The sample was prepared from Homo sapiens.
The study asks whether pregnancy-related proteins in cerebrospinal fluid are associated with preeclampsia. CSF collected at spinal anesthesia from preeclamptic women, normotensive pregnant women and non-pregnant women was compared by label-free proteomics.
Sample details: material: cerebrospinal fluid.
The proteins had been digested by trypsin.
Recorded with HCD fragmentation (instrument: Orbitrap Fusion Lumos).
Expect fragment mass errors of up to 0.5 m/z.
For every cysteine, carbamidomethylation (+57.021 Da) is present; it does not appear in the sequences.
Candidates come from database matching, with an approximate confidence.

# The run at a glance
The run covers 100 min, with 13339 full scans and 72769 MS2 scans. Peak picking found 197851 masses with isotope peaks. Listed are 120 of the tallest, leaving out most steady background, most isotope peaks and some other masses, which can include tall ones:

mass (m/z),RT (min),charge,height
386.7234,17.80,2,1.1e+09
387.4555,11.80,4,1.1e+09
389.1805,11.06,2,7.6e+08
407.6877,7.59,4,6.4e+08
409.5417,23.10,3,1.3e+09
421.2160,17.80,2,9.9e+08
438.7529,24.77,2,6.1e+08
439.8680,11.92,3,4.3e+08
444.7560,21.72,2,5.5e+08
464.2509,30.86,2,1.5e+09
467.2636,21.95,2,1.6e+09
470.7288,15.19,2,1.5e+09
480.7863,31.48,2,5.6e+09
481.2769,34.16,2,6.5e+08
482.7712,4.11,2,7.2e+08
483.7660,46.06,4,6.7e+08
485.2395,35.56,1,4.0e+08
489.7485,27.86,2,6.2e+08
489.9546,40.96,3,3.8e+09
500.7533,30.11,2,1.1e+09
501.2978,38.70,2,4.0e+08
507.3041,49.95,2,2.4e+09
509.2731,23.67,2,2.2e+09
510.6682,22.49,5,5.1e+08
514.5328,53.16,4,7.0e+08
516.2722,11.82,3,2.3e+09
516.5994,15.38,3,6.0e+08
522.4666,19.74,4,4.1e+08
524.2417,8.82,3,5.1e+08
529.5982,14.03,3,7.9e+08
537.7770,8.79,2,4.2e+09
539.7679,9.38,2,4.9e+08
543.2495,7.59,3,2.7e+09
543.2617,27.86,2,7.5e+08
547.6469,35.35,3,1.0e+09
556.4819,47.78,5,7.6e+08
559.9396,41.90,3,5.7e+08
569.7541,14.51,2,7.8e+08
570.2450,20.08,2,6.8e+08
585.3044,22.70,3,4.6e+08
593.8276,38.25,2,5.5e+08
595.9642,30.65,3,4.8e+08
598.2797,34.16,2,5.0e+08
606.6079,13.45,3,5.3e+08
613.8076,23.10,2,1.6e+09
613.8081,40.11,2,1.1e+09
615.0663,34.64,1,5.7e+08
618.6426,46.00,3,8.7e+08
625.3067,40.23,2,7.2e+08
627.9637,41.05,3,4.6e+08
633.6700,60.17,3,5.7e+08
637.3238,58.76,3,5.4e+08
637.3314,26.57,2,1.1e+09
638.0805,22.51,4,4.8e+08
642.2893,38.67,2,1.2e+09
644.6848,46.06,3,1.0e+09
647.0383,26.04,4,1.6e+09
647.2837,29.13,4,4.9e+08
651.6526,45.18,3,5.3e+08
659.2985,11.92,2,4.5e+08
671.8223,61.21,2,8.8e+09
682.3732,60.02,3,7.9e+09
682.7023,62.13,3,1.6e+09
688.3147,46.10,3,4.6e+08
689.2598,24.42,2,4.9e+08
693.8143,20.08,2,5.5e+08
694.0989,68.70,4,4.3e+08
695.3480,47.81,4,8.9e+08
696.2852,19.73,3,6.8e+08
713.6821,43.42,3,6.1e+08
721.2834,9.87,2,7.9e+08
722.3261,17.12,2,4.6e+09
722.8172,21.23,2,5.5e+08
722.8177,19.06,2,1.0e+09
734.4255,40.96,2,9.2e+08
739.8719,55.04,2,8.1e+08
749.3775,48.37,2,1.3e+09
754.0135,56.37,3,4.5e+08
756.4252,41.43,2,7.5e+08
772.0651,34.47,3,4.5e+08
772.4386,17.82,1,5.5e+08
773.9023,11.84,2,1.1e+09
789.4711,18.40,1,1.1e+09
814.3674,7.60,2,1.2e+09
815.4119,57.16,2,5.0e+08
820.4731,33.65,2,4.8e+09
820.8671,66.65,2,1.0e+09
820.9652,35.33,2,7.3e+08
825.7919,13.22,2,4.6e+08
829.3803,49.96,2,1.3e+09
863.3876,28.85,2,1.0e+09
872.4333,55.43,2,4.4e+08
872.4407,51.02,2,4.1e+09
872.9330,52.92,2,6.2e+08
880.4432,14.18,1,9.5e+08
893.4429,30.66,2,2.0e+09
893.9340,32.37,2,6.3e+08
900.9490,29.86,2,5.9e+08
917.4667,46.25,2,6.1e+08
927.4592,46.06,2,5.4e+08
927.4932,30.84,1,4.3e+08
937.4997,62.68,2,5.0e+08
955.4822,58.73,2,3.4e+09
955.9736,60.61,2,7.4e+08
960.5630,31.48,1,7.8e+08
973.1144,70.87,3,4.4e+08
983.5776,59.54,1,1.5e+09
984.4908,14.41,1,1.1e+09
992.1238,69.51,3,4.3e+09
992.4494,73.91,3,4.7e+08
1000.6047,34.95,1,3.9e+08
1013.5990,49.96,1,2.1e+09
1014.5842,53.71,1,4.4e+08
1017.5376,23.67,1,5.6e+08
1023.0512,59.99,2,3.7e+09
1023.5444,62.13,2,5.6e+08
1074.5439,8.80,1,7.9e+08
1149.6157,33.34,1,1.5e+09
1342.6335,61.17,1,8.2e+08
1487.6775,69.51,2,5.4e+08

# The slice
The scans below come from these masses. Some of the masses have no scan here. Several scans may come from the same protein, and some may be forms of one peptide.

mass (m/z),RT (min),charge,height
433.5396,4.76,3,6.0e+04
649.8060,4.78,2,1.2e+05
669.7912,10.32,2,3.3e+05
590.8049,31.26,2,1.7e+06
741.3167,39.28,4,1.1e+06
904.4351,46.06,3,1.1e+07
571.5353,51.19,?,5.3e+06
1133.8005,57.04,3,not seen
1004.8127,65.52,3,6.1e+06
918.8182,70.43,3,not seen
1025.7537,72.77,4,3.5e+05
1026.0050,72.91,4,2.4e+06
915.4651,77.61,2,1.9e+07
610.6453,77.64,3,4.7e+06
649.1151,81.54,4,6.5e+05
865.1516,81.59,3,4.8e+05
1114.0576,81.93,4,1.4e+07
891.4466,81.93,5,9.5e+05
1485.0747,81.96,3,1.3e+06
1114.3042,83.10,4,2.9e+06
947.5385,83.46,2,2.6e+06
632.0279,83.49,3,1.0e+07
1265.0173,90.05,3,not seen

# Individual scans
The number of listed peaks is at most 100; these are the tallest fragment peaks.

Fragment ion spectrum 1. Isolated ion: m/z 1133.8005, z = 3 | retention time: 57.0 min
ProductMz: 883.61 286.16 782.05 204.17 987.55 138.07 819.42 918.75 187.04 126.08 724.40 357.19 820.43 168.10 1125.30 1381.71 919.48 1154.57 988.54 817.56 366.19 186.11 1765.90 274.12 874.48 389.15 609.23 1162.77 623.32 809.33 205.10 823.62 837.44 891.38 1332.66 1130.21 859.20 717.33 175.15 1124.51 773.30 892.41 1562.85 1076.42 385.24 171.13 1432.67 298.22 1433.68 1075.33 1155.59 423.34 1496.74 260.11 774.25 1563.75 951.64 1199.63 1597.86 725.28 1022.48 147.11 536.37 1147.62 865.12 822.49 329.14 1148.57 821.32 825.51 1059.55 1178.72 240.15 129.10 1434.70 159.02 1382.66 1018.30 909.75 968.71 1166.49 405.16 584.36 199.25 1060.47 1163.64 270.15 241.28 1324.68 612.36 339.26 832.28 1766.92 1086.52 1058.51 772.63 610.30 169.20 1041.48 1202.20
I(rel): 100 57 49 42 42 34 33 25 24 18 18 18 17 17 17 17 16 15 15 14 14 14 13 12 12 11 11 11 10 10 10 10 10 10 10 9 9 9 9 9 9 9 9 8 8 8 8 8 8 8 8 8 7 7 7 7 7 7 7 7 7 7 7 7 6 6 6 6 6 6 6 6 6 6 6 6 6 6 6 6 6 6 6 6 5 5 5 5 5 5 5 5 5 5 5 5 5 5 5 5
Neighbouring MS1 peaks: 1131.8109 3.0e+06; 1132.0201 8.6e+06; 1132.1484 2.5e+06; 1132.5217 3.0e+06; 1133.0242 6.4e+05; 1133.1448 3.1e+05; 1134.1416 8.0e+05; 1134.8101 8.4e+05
Labelled peaks:
129.10	y(1)-H2O
147.11	y(1)
260.11	b(2)
389.15	b(3)
405.16	y(3)-H2O
423.34	y(3)
609.23	y(5)
610.30	y(5) 13C
819.42	y(7)
820.43	y(7) 13C
918.75	y(16)++
968.71	y(17)++
987.55	y(9)
988.54	y(9) 13C
1058.51	b(9)-H2O
1076.42	b(9)
1147.62	y(10)
1162.77	y(20)++
1432.67	y(13)
1433.68	y(13) 13C
1562.85	b(27)++
Candidates, best first:
#1 VCELDEN[Deamidated]NTPMCVCQ[Deamidated]DPTSCPAPIGEFEK: 40%
#2 VCELDENN[Deamidated]TPMCVCQ[Deamidated]DPTSCPAPIGEFEK: 30%

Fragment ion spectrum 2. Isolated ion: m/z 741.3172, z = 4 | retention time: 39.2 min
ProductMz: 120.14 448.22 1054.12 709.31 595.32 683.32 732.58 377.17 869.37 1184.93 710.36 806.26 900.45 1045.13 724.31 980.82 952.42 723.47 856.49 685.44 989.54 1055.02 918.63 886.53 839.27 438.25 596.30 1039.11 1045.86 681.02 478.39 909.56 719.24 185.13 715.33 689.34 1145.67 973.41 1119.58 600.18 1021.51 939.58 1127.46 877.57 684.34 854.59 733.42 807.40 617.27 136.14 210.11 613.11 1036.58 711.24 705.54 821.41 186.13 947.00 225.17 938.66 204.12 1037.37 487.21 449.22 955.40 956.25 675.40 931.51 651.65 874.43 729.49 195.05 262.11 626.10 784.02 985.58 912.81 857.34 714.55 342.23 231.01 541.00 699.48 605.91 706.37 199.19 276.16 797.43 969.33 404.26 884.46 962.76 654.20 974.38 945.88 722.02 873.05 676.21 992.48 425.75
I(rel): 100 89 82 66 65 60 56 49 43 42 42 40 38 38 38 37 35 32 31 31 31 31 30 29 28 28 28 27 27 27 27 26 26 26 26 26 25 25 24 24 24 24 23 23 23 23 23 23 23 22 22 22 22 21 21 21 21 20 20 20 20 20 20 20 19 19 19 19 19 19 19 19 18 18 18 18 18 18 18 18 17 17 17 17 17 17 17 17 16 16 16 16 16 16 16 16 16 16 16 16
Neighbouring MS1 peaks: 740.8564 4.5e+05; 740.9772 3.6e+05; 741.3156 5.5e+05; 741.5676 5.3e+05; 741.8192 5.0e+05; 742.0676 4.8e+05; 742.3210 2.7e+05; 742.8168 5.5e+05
Labelled peaks:
120.14	imm(F)
136.14	imm(Y)
225.17	b(2)
276.16	y(2)
377.17	y(3)
448.22	y(4)
449.22	y(4) 13C
487.21	b(9)++
595.32	y(5)
596.30	y(5) 13C
600.18	b(5)
709.31	y(6)
715.33	b(6) or y(13)++
784.02	y(14)++
856.49	y(7)
945.88	b(17)++
973.41	b(9)
974.38	b(9) 13C
985.58	y(8)
989.54	b(18)++
1039.11	y(18)++
1045.13	b(19)-H2O++
1054.12	b(19)++
1127.46	b(20)++
1184.93	b(21)++
Candidates, best first:
#1 HSCQSDGNSIYFHGNEGSEFNFATTR: 99%

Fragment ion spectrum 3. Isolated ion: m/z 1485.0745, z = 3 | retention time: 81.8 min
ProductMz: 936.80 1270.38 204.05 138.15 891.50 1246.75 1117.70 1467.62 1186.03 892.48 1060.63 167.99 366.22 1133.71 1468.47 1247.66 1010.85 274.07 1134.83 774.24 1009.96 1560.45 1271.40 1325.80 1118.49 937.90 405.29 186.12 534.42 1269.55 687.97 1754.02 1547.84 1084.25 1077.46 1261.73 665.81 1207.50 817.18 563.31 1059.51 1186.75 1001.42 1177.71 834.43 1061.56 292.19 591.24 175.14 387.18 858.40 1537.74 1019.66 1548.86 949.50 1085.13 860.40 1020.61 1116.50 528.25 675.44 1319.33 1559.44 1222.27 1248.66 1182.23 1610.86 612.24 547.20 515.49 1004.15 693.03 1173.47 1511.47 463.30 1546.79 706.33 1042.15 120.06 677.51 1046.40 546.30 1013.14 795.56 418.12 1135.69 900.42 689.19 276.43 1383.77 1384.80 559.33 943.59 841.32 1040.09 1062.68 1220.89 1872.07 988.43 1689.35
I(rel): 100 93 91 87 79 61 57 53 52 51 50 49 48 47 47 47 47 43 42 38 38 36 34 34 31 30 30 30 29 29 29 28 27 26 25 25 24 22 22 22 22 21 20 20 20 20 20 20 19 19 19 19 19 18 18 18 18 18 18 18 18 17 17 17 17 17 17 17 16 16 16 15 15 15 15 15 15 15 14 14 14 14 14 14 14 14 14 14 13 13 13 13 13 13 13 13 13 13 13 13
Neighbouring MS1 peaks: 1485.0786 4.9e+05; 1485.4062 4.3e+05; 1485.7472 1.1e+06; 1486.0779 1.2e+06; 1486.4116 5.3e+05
Labelled peaks:
120.06	imm(F)
175.14	y(1)
387.18	y(3) or b(4)-H2O
405.29	b(4)
534.42	y(4)
563.31	a(5)
591.24	b(5)
774.24	y(12)++
834.43	b(7)
891.50	y(7)
892.48	y(7) 13C
936.80	y(15)++
949.50	b(8)
988.43	b(9)-H2O
1019.66	y(8)
1040.09	y(27)+++
1059.51	b(10)-H2O
1060.63	y(17)++
1077.46	b(10)
1116.50	b(11)-H2O
1133.71	y(9)
1134.83	y(9) 13C
1207.50	y(33)+++ or a(12)
1246.75	y(10)
1247.66	y(10) 13C
1383.77	y(11)
1384.80	y(11) 13C
1467.62	y(25)++
1546.79	y(12)
1559.44	y(27)++
1689.35	y(30)++
1872.07	y(15)
Candidates, best first:
#1 AGFEWNEDGAGTTPSPGLQPAHLTFPLDYHLNQPFIFVLR: 99%

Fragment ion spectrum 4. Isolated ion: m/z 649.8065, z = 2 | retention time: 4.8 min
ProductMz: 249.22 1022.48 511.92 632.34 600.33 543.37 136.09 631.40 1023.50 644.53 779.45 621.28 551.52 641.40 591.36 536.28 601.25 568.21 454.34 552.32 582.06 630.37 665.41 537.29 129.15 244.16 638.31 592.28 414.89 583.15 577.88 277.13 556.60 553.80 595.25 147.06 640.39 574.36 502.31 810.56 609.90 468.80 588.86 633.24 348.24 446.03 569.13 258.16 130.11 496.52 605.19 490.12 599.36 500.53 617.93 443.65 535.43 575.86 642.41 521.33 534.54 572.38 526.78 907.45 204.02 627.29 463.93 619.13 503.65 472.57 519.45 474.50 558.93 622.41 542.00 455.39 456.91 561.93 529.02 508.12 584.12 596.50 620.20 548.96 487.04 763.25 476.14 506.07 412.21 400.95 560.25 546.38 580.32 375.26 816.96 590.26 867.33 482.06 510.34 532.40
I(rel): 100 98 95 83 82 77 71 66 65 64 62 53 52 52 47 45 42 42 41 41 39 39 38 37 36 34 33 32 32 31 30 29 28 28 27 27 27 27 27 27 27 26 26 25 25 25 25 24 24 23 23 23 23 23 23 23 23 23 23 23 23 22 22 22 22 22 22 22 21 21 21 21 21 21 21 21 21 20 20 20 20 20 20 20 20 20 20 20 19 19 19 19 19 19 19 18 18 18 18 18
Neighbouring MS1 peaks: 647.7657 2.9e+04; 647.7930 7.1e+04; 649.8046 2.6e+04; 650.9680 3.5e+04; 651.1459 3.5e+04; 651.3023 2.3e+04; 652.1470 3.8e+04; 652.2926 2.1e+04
Labelled peaks:
129.15	y(1)-H2O
147.06	y(1)
249.22	a(2)
277.13	b(2)
454.34	y(7)++
502.31	b(4)-H2O
511.92	y(8)++
536.28	y(4)
665.41	y(5)
779.45	y(6)
907.45	y(7)
1022.48	y(8)
1023.50	y(8) 13C
Candidates, best first:
#1 YLDKNEQCTK: 99%

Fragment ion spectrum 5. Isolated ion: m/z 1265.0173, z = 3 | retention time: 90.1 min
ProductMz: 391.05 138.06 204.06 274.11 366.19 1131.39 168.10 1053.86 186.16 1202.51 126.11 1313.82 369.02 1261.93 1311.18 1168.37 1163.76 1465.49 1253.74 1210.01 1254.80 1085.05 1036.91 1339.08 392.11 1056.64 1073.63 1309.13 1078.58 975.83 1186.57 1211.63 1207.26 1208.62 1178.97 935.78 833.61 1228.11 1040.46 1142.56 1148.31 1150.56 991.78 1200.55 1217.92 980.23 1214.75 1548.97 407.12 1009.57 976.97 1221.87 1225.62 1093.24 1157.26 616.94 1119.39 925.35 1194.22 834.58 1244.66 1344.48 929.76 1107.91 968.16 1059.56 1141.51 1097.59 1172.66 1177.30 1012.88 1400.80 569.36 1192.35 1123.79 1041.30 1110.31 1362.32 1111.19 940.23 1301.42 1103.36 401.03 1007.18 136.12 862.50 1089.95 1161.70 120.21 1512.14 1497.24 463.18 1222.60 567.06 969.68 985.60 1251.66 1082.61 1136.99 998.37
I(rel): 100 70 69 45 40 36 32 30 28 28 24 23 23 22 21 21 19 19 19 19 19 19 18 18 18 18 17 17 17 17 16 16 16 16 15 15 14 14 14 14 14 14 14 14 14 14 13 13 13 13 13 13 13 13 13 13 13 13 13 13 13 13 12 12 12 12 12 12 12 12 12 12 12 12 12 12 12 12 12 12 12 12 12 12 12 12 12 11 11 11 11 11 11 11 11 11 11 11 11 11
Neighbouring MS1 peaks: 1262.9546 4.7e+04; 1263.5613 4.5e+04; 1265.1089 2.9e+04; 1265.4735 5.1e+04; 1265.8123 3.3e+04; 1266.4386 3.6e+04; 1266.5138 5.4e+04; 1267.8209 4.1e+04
Labelled peaks: nothing assigned
Candidates, best first: unknown

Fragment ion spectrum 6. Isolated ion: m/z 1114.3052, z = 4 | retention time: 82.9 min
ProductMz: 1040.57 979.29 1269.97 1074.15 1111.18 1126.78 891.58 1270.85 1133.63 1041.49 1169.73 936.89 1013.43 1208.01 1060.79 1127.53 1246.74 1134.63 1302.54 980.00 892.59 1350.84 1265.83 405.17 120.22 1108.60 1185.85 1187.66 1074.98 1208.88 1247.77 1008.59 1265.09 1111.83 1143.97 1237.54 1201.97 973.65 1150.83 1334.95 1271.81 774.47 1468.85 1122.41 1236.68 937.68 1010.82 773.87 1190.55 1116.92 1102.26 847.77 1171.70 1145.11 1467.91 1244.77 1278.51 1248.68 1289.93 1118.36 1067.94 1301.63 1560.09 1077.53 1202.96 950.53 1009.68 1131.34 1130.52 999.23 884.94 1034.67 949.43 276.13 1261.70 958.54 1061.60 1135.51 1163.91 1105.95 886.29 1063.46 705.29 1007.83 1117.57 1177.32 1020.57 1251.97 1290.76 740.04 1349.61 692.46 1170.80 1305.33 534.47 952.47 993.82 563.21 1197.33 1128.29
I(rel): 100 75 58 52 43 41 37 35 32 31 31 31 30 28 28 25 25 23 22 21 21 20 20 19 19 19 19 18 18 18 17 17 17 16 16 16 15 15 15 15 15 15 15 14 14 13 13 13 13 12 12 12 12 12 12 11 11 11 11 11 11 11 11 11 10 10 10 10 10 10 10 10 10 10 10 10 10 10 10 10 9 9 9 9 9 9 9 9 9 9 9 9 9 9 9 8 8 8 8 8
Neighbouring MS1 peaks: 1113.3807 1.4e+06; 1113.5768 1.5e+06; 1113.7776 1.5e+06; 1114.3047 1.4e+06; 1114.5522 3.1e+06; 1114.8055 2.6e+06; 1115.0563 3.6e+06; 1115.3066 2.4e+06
Compared with scan 3, this peptide measures about 0.99 Da heavier. Recurring here: scan 3's b(8), b(10), y(4), y(7), y(12)++, y(15)++, y(25)++ and y(27)+++.
Labelled peaks:
120.22	imm(F)
276.13	b(3)
405.17	b(4)
534.47	y(4)
705.29	b(6)
774.47	y(12)++
891.58	y(7)
892.59	y(7) 13C
936.89	y(15)++
949.43	b(8)
979.29	y(25)+++
1020.57	y(8)
1040.57	y(27)+++
1074.15	y(28)+++
1077.53	b(10)
1111.18	b(22)++
1126.78	y(30)+++
1169.73	y(32)+++
1269.97	y(21)++ or b(35)+++
1467.91	y(25)++
1560.09	y(27)++
Candidates, best first:
#1 AGFEWNEDGAGTTPSPGLQPAHLTFPLDYHLNQ[Deamidated]PFIFVLR: 75%
#2 AGFEWNEDGAGTTPSPGLQPAHLTFPLDYHLN[Deamidated]QPFIFVLR: 10%
#3 AGFEWNEDGAGTTPSPGLQ[Deamidated]PAHLTFPLDYHLNQPFIFVLR: 5%

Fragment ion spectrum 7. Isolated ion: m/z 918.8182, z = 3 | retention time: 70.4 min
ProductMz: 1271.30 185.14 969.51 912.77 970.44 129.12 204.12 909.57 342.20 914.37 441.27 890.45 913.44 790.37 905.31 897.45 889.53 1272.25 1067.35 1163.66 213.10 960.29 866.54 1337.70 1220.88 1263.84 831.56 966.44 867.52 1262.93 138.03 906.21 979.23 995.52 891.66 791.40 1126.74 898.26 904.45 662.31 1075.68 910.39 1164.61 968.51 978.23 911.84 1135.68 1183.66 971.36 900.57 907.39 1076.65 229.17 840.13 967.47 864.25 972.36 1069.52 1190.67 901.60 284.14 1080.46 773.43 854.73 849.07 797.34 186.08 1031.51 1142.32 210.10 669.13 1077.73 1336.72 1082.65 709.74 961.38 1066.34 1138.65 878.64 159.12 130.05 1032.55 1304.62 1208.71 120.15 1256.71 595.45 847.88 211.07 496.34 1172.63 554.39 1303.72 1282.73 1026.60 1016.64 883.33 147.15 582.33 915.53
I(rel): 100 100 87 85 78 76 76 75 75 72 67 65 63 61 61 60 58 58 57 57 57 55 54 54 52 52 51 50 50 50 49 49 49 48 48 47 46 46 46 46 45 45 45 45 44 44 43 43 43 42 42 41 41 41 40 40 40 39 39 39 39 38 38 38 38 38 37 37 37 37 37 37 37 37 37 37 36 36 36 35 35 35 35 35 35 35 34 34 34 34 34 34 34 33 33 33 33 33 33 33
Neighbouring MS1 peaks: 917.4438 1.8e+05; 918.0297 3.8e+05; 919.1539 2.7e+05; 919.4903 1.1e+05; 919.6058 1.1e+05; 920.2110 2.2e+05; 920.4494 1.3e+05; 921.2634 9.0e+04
Labelled peaks:
129.12	y(1)-H2O
147.15	y(1)
159.12	imm(W)
185.14	a(2)
204.12	y(2)
213.10	b(2)
582.33	b(6)
662.31	y(6)
773.43	y(13)++
790.37	y(7)
840.13	b(15)++
889.53	y(8)
912.77	p-H2O+++
966.44	b(9)
1075.68	y(9)
1208.71	b(11)
1220.88	y(21)++
1271.30	y(22)++
1303.72	y(11)
1304.62	b(23)++
1337.70	b(12)
Candidates, best first:
#1 VLTGNPRLDLQ[Deamidated]EINNWVQAQMKGK selected as M+1: 75%
#2 VLTGNPRLDLQEINN[Deamidated]WVQAQMKGK selected as M+1: 10%

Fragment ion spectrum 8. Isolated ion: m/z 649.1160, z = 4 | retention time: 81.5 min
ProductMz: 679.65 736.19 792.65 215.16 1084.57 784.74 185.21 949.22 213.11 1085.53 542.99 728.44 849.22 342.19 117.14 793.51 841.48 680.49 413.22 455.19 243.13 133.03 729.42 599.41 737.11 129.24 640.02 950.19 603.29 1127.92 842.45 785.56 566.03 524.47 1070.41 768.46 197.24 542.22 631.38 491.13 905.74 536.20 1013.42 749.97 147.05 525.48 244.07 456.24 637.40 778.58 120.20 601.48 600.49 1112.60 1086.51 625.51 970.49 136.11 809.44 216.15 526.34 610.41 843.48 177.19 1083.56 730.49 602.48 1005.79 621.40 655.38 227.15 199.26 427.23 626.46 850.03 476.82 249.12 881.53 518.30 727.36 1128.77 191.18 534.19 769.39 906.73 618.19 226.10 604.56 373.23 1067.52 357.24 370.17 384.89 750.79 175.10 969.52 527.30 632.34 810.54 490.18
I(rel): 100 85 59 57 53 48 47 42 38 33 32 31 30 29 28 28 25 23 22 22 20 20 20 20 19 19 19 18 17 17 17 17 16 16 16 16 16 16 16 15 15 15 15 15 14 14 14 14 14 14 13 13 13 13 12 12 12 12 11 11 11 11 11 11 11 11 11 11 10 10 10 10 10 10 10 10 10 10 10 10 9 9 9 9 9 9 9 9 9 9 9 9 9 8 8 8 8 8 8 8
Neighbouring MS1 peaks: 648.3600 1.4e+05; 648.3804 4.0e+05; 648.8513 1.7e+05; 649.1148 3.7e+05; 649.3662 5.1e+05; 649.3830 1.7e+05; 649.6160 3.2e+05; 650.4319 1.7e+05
Labelled peaks:
120.20	imm(F)
147.05	y(1)
215.16	a(2)
243.13	b(2)
455.19	b(4)
679.65	y(12)++
736.19	y(13)++
784.74	y(21)+++
792.65	y(14)++
849.22	y(15)++
905.74	y(16)++
949.22	y(17)++
1005.79	y(18)++
1070.41	y(19)++
1127.92	y(20)++
Candidates, best first:
#1 EIPDEISILLLGVAHFKGQWVTK: 99%

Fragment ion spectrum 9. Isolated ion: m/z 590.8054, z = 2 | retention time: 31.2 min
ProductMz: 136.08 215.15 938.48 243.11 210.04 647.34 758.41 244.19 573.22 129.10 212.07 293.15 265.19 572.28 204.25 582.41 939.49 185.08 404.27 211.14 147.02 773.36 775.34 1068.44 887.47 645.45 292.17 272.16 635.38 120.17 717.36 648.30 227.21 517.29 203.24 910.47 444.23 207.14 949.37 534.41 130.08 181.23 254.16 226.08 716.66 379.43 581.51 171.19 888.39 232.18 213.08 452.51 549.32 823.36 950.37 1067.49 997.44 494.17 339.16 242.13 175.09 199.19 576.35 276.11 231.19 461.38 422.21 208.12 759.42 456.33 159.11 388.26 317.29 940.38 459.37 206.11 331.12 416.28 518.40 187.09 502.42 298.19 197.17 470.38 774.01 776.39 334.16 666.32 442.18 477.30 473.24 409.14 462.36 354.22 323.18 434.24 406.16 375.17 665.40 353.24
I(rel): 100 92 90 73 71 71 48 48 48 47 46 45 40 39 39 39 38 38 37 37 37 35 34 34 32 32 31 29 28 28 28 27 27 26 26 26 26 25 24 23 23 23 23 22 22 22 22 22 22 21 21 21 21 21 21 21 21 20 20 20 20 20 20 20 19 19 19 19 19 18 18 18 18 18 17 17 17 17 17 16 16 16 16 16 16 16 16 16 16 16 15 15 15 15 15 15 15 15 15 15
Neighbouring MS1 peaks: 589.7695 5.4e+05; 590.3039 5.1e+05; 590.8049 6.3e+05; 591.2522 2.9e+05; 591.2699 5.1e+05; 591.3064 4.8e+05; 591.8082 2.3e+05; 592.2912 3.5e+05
Labelled peaks:
129.10	y(1)-H2O
136.08	imm(Y)
147.02	y(1)
187.09	y(2)-NH3
204.25	y(2)
215.15	a(2)
243.11	b(2)
317.29	y(3)
388.26	b(3)-H2O or y(7)++
406.16	b(3)
416.28	y(4)
517.29	b(4)-NH3
534.41	y(9)++ or b(4)
576.35	y(5)
647.34	y(6)
648.30	y(6) 13C
775.34	y(7)
776.39	y(7) 13C
938.48	y(8)
939.49	y(8) 13C
1067.49	y(9)
Candidates, best first:
#1 LEYQACVLGK: 99%

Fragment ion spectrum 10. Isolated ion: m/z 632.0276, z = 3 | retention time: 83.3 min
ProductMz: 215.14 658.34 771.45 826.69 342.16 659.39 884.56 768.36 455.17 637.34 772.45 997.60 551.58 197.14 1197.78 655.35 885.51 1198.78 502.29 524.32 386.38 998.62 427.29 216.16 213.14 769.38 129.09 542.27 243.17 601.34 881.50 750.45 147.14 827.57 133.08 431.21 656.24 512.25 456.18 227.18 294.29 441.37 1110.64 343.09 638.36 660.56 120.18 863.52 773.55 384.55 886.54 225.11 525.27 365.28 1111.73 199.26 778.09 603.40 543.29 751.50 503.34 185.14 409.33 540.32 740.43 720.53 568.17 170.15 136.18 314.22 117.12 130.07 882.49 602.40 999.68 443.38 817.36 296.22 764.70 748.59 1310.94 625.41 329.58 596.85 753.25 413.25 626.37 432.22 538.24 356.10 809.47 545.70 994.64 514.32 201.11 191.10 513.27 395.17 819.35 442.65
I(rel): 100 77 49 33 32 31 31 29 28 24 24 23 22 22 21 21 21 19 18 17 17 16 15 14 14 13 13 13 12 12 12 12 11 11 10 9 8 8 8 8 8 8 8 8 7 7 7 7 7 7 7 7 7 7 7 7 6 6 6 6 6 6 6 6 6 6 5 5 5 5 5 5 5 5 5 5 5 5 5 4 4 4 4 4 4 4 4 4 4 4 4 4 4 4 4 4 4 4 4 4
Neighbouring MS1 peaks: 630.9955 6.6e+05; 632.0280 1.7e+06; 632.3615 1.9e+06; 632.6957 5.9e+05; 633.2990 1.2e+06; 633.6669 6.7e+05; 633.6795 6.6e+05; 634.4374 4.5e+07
Relative to scan 8, this peptide measures about 699.37 Da lighter. Shared peaks include that scan's b(2), b(4) and y(1). Shifted by that mass, divided by the ion's charge: that scan's y(13)++ to 386.38 (y(7)++ here), y(19)++ to 720.53 (y(13)++ here), y(20)++ to 778.09 (y(14)++ here), y(21)+++ to 551.58 (y(15)+++ here).
Labelled peaks:
120.18	imm(F)
129.09	y(1)-H2O
147.14	y(1)
215.14	a(2)
225.11	b(2)-H2O
243.17	b(2)
294.29	y(2)
386.38	y(7)++
413.25	y(3)-H2O
431.21	y(3)
455.17	b(4)
456.18	b(4) 13C
502.29	y(4)
503.34	y(4) 13C
551.58	y(15)+++
601.34	y(5)
602.40	y(5) 13C
658.34	y(6)
659.39	y(6) 13C
720.53	y(13)++
771.45	y(7)
772.45	y(7) 13C
778.09	y(14)++
826.69	y(15)++
884.56	y(8)
885.51	y(8) 13C
997.60	y(9)
998.62	y(9) 13C
1110.64	y(10)
1111.73	y(10) 13C
1197.78	y(11)
1198.78	y(11) 13C
1310.94	y(12)
Candidates, best first:
#1 EIPDEISILLLGVAHFK: 99%

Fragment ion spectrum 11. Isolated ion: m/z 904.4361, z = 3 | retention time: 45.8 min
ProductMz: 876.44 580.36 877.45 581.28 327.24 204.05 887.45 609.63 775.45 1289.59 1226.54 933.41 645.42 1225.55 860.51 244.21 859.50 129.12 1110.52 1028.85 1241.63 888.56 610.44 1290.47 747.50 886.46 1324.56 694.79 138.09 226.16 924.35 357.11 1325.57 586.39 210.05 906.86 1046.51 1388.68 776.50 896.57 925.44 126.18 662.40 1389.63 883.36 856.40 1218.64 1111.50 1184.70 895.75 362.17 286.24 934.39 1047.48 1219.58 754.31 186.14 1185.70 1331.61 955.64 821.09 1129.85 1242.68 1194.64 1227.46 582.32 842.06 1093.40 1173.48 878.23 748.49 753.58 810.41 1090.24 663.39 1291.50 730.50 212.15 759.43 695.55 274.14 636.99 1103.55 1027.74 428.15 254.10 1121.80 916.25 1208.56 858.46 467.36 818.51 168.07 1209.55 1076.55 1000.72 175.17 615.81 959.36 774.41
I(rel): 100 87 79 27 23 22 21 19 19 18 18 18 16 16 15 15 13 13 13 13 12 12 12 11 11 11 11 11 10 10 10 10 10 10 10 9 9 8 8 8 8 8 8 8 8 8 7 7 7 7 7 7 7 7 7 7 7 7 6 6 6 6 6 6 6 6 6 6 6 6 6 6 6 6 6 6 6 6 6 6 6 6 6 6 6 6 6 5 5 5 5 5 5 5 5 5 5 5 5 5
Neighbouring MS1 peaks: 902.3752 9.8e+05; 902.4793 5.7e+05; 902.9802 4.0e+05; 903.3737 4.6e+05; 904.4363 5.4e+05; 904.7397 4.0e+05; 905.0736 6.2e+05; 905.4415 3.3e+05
Labelled peaks:
129.12	y(1)-H2O
645.42	y(12)++
662.40	b(12)++
694.79	y(13)++
747.50	b(14)++
754.31	b(7)
759.43	y(14)++
887.45	y(16)++
1194.64	b(11)
1218.64	y(11)
1219.58	y(11) 13C
1226.54	b(23)++
1289.59	y(12)
1290.47	y(12) 13C
1388.68	y(13)
1389.63	y(13) 13C
Candidates, best first:
#1 Q[Deamidated]SEGTYSPSQQEVAGARLEMDSVLK: 55%
#2 QSEGTYSPSQQEVAGARLEMDSVLK selected as M+1: 10%

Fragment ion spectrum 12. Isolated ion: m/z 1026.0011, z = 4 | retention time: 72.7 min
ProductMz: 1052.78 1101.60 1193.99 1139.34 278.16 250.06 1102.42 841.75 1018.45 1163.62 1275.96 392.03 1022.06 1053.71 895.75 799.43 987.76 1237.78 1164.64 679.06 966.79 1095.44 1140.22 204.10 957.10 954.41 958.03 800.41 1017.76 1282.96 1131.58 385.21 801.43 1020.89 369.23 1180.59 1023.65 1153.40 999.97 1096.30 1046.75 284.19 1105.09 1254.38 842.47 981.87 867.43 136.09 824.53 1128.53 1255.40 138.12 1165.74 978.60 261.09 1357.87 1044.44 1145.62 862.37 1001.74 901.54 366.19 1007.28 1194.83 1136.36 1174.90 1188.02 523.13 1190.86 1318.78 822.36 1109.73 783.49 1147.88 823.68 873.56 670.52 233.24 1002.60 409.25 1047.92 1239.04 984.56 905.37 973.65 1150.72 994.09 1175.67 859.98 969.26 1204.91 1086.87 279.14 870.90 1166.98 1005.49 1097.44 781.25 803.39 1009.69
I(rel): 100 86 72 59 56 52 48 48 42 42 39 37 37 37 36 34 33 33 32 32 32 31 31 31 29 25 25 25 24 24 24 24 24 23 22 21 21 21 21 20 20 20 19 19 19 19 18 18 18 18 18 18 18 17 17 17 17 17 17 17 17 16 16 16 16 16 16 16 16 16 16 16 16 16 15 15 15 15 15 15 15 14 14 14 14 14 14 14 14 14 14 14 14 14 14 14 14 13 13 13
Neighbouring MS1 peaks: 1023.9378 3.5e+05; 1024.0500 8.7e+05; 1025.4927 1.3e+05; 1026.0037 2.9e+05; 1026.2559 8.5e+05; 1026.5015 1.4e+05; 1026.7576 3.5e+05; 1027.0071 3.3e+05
Labelled peaks:
136.09	imm(Y)
250.06	a(2)
261.09	b(2)-NH3
278.16	b(2)
385.21	y(3)
392.03	b(3)
523.13	b(4)
679.06	y(12)++
799.43	y(7) or b(6)
841.75	y(15)++
870.90	b(13)++
1023.65	y(9)
1101.60	y(28)+++ or b(27)+++
1139.34	y(29)+++
1180.59	y(21)++
1254.38	y(22)++
Candidates, best first:
#1 NYNMYIFPVHWQFGQLDQHPIDGYLSHTELAPLR selected as M+1: 45%
#2 NYNMYIFPVHWQ[Deamidated]FGQLDQHPIDGYLSHTELAPLR: 25%
#3 NYNMYIFPVHWQFGQ[Deamidated]LDQHPIDGYLSHTELAPLR: 5%

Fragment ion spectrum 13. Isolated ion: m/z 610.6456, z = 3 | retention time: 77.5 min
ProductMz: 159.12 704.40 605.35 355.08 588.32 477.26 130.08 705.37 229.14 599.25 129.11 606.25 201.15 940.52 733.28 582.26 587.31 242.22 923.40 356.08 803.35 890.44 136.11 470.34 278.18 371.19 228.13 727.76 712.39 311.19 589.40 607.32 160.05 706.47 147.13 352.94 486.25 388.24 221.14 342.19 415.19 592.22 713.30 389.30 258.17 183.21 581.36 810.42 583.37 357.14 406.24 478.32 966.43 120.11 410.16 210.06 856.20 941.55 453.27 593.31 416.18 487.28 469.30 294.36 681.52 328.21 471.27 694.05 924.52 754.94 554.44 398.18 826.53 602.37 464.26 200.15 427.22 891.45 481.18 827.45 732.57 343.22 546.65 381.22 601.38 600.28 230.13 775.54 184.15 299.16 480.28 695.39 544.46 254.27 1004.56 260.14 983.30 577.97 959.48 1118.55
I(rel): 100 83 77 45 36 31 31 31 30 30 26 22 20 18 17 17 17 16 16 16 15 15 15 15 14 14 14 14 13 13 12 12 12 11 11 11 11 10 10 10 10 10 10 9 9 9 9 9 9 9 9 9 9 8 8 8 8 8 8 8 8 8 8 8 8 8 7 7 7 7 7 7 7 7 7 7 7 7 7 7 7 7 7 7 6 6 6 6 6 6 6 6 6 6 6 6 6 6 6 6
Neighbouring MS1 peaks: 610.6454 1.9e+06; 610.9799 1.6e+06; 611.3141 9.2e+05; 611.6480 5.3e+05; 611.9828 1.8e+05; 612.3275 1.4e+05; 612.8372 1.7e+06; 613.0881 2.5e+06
Labelled peaks:
129.11	y(1)-H2O
130.08	y(1)-NH3
147.13	y(1)
159.12	imm(W)
201.15	a(2)
229.14	b(2)
260.14	y(2)-H2O
278.18	y(2)
342.19	b(3)
352.94	y(6)++
388.24	y(3)-H2O
406.24	y(3)
453.27	b(4)-NH3
470.34	b(4)
477.26	y(4)
478.32	y(4) 13C
581.36	b(5)-H2O
582.26	b(5)-NH3
583.37	b(5)-NH3 13C
587.31	y(5)-H2O
588.32	y(5)-NH3
589.40	y(5)-NH3 13C
599.25	b(5)
600.28	b(5) 13C
605.35	y(5)
606.25	y(5) 13C
695.39	b(6)-NH3
704.40	y(6)
705.37	y(6) 13C
712.39	b(6)
826.53	b(7)
890.44	y(7)
891.45	y(7) 13C
940.52	b(8)
941.55	b(8) 13C
1004.56	y(8)
1118.55	y(9)
Candidates, best first:
#1 LDLQEINNWVQAQMK: 99%

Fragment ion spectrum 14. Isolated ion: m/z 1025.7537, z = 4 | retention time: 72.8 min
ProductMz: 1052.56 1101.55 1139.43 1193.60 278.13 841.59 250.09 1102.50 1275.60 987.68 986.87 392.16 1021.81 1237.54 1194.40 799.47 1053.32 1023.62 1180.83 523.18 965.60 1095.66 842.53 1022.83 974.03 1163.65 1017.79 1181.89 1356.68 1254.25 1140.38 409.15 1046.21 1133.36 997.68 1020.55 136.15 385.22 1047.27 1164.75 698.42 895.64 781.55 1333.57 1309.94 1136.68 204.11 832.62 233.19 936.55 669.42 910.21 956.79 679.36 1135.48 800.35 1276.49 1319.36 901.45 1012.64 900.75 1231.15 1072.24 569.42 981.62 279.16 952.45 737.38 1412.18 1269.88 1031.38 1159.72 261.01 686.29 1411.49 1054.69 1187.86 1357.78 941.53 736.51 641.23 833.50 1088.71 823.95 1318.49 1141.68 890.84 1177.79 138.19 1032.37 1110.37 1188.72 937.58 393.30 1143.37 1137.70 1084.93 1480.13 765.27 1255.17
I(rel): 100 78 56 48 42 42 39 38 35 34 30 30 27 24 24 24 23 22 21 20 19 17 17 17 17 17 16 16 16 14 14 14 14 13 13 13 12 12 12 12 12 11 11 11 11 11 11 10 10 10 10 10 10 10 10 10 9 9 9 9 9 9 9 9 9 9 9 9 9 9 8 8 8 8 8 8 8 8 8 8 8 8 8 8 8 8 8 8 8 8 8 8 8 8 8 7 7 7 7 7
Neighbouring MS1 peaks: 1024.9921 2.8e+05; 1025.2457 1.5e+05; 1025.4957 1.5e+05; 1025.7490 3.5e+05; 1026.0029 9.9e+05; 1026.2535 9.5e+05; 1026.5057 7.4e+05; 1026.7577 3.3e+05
Labelled peaks:
136.15	imm(Y)
250.09	a(2)
278.13	b(2)
385.22	y(3)
392.16	b(3)
393.30	b(3) 13C
523.18	b(4)
569.42	y(5)
686.29	b(5)
698.42	y(6)
736.51	y(13)++
799.47	y(7)
800.35	y(7) 13C
841.59	y(15)++
936.55	y(8)
937.58	y(8) 13C
974.03	y(17)++
986.87	y(25)+++
1023.62	y(9)
1052.56	y(27)+++
1101.55	y(28)+++ or b(27)+++
1136.68	y(10)
1137.70	y(10) 13C
1141.68	b(18)++
1180.83	y(21)++
1193.60	y(30)+++
1254.25	y(22)++
1318.49	y(23)++
1356.68	y(12)
1357.78	y(12) 13C
1411.49	y(24)++
1480.13	y(25)++
Candidates, best first:
#1 NYNMYIFPVHWQFGQLDQHPIDGYLSHTELAPLR: 99%

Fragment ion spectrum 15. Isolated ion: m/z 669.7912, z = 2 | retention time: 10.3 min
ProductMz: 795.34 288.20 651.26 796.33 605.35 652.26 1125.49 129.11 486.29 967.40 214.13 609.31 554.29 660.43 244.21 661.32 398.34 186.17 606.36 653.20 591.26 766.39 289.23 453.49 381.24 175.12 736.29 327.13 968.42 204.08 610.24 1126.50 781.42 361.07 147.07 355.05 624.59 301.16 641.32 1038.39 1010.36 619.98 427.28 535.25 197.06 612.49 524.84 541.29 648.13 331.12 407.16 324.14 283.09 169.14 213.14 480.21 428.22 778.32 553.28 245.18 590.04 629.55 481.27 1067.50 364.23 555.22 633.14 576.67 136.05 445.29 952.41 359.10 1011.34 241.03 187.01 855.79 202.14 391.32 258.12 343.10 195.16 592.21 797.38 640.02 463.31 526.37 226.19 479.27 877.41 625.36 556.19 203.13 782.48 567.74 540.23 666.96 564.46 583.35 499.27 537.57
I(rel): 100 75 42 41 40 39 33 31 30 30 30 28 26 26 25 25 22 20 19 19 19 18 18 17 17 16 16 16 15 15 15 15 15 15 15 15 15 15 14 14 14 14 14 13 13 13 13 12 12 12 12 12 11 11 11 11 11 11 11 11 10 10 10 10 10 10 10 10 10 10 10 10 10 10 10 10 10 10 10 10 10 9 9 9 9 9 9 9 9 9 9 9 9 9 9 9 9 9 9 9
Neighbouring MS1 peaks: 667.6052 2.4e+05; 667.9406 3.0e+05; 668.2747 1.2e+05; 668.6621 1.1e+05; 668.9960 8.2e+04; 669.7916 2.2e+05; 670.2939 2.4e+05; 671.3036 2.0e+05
Labelled peaks:
129.11	y(1)-H2O
136.05	imm(Y)
147.07	y(1)
186.17	a(2) or y(2)-H2O
197.06	b(2)-NH3
204.08	y(2)
214.13	b(2)
283.09	b(3)-H2O
301.16	b(3)
355.05	b(4)-NH3
364.23	y(3)
398.34	y(7)++
535.25	y(5)
641.32	b(7)
795.34	y(7)
796.33	y(7) 13C
967.40	y(9)
968.42	y(9) 13C
1038.39	y(10)
1125.49	y(11)
1126.50	y(11) 13C
Candidates, best first:
#1 VNSAGDPYGNCGK: 99%

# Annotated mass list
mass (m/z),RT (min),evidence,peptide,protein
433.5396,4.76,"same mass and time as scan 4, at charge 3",YLDKNEQCTK,SPOCK3
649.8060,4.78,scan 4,YLDKNEQCTK,SPOCK3
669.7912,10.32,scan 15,VNSAGDPYGNCGK,ADAM12
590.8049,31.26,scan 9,LEYQACVLGK,SPOCK3
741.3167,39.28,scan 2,HSCQSDGNSIYFHGNEGSEFNFATTR,RELN
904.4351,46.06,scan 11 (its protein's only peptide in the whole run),Q[Deamidated]SEGTYSPSQQEVAGARLEMDSVLK (uncertain),"CRB2, if the peptide is right (rests on one peptide)"
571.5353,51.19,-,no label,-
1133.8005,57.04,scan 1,VCELDEN[Deamidated]NTPMCVCQ[Deamidated]DPTSCPAPIGEFEK (only a guess),"SPARC, if the peptide is right"
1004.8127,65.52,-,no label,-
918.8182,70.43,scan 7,VLTGNPRLDLQ[Deamidated]EINNWVQAQMKGK selected as M+1 (uncertain),SERPINF1
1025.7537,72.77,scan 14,NYNMYIFPVHWQFGQLDQHPIDGYLSHTELAPLR,SPARC
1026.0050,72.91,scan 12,NYNMYIFPVHWQFGQLDQHPIDGYLSHTELAPLR selected as M+1 (only a guess),"SPARC, if the peptide is right"
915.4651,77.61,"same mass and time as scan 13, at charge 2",LDLQEINNWVQAQMK,SERPINF1
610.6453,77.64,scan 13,LDLQEINNWVQAQMK,SERPINF1
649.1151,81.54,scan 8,EIPDEISILLLGVAHFKGQWVTK,SERPINF1
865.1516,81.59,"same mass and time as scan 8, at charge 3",EIPDEISILLLGVAHFKGQWVTK,SERPINF1
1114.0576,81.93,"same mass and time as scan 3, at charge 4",AGFEWNEDGAGTTPSPGLQPAHLTFPLDYHLNQPFIFVLR,SERPINF1
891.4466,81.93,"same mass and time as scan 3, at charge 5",AGFEWNEDGAGTTPSPGLQPAHLTFPLDYHLNQPFIFVLR,SERPINF1
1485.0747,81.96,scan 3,AGFEWNEDGAGTTPSPGLQPAHLTFPLDYHLNQPFIFVLR,SERPINF1
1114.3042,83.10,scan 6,AGFEWNEDGAGTTPSPGLQPAHLTFPLDYHLNQ[Deamidated]PFIFVLR (site uncertain),SERPINF1
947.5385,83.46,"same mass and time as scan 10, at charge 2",EIPDEISILLLGVAHFK,SERPINF1
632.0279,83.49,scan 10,EIPDEISILLLGVAHFK,SERPINF1
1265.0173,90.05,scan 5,no label,-

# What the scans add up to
- Scans 3, 6, 7, 8, 10 and 13: 5 peptides of Pigment epithelium-derived factor (SERPINF1, P36955). These scans cover residues 168-191, 198-220 and 360-399 of its 418 residues.
- Scans 4 and 9: 2 peptides of Testican-3 (SPOCK3, Q9BQ16). These scans cover residues 164-173 and 277-286 of its 436 residues.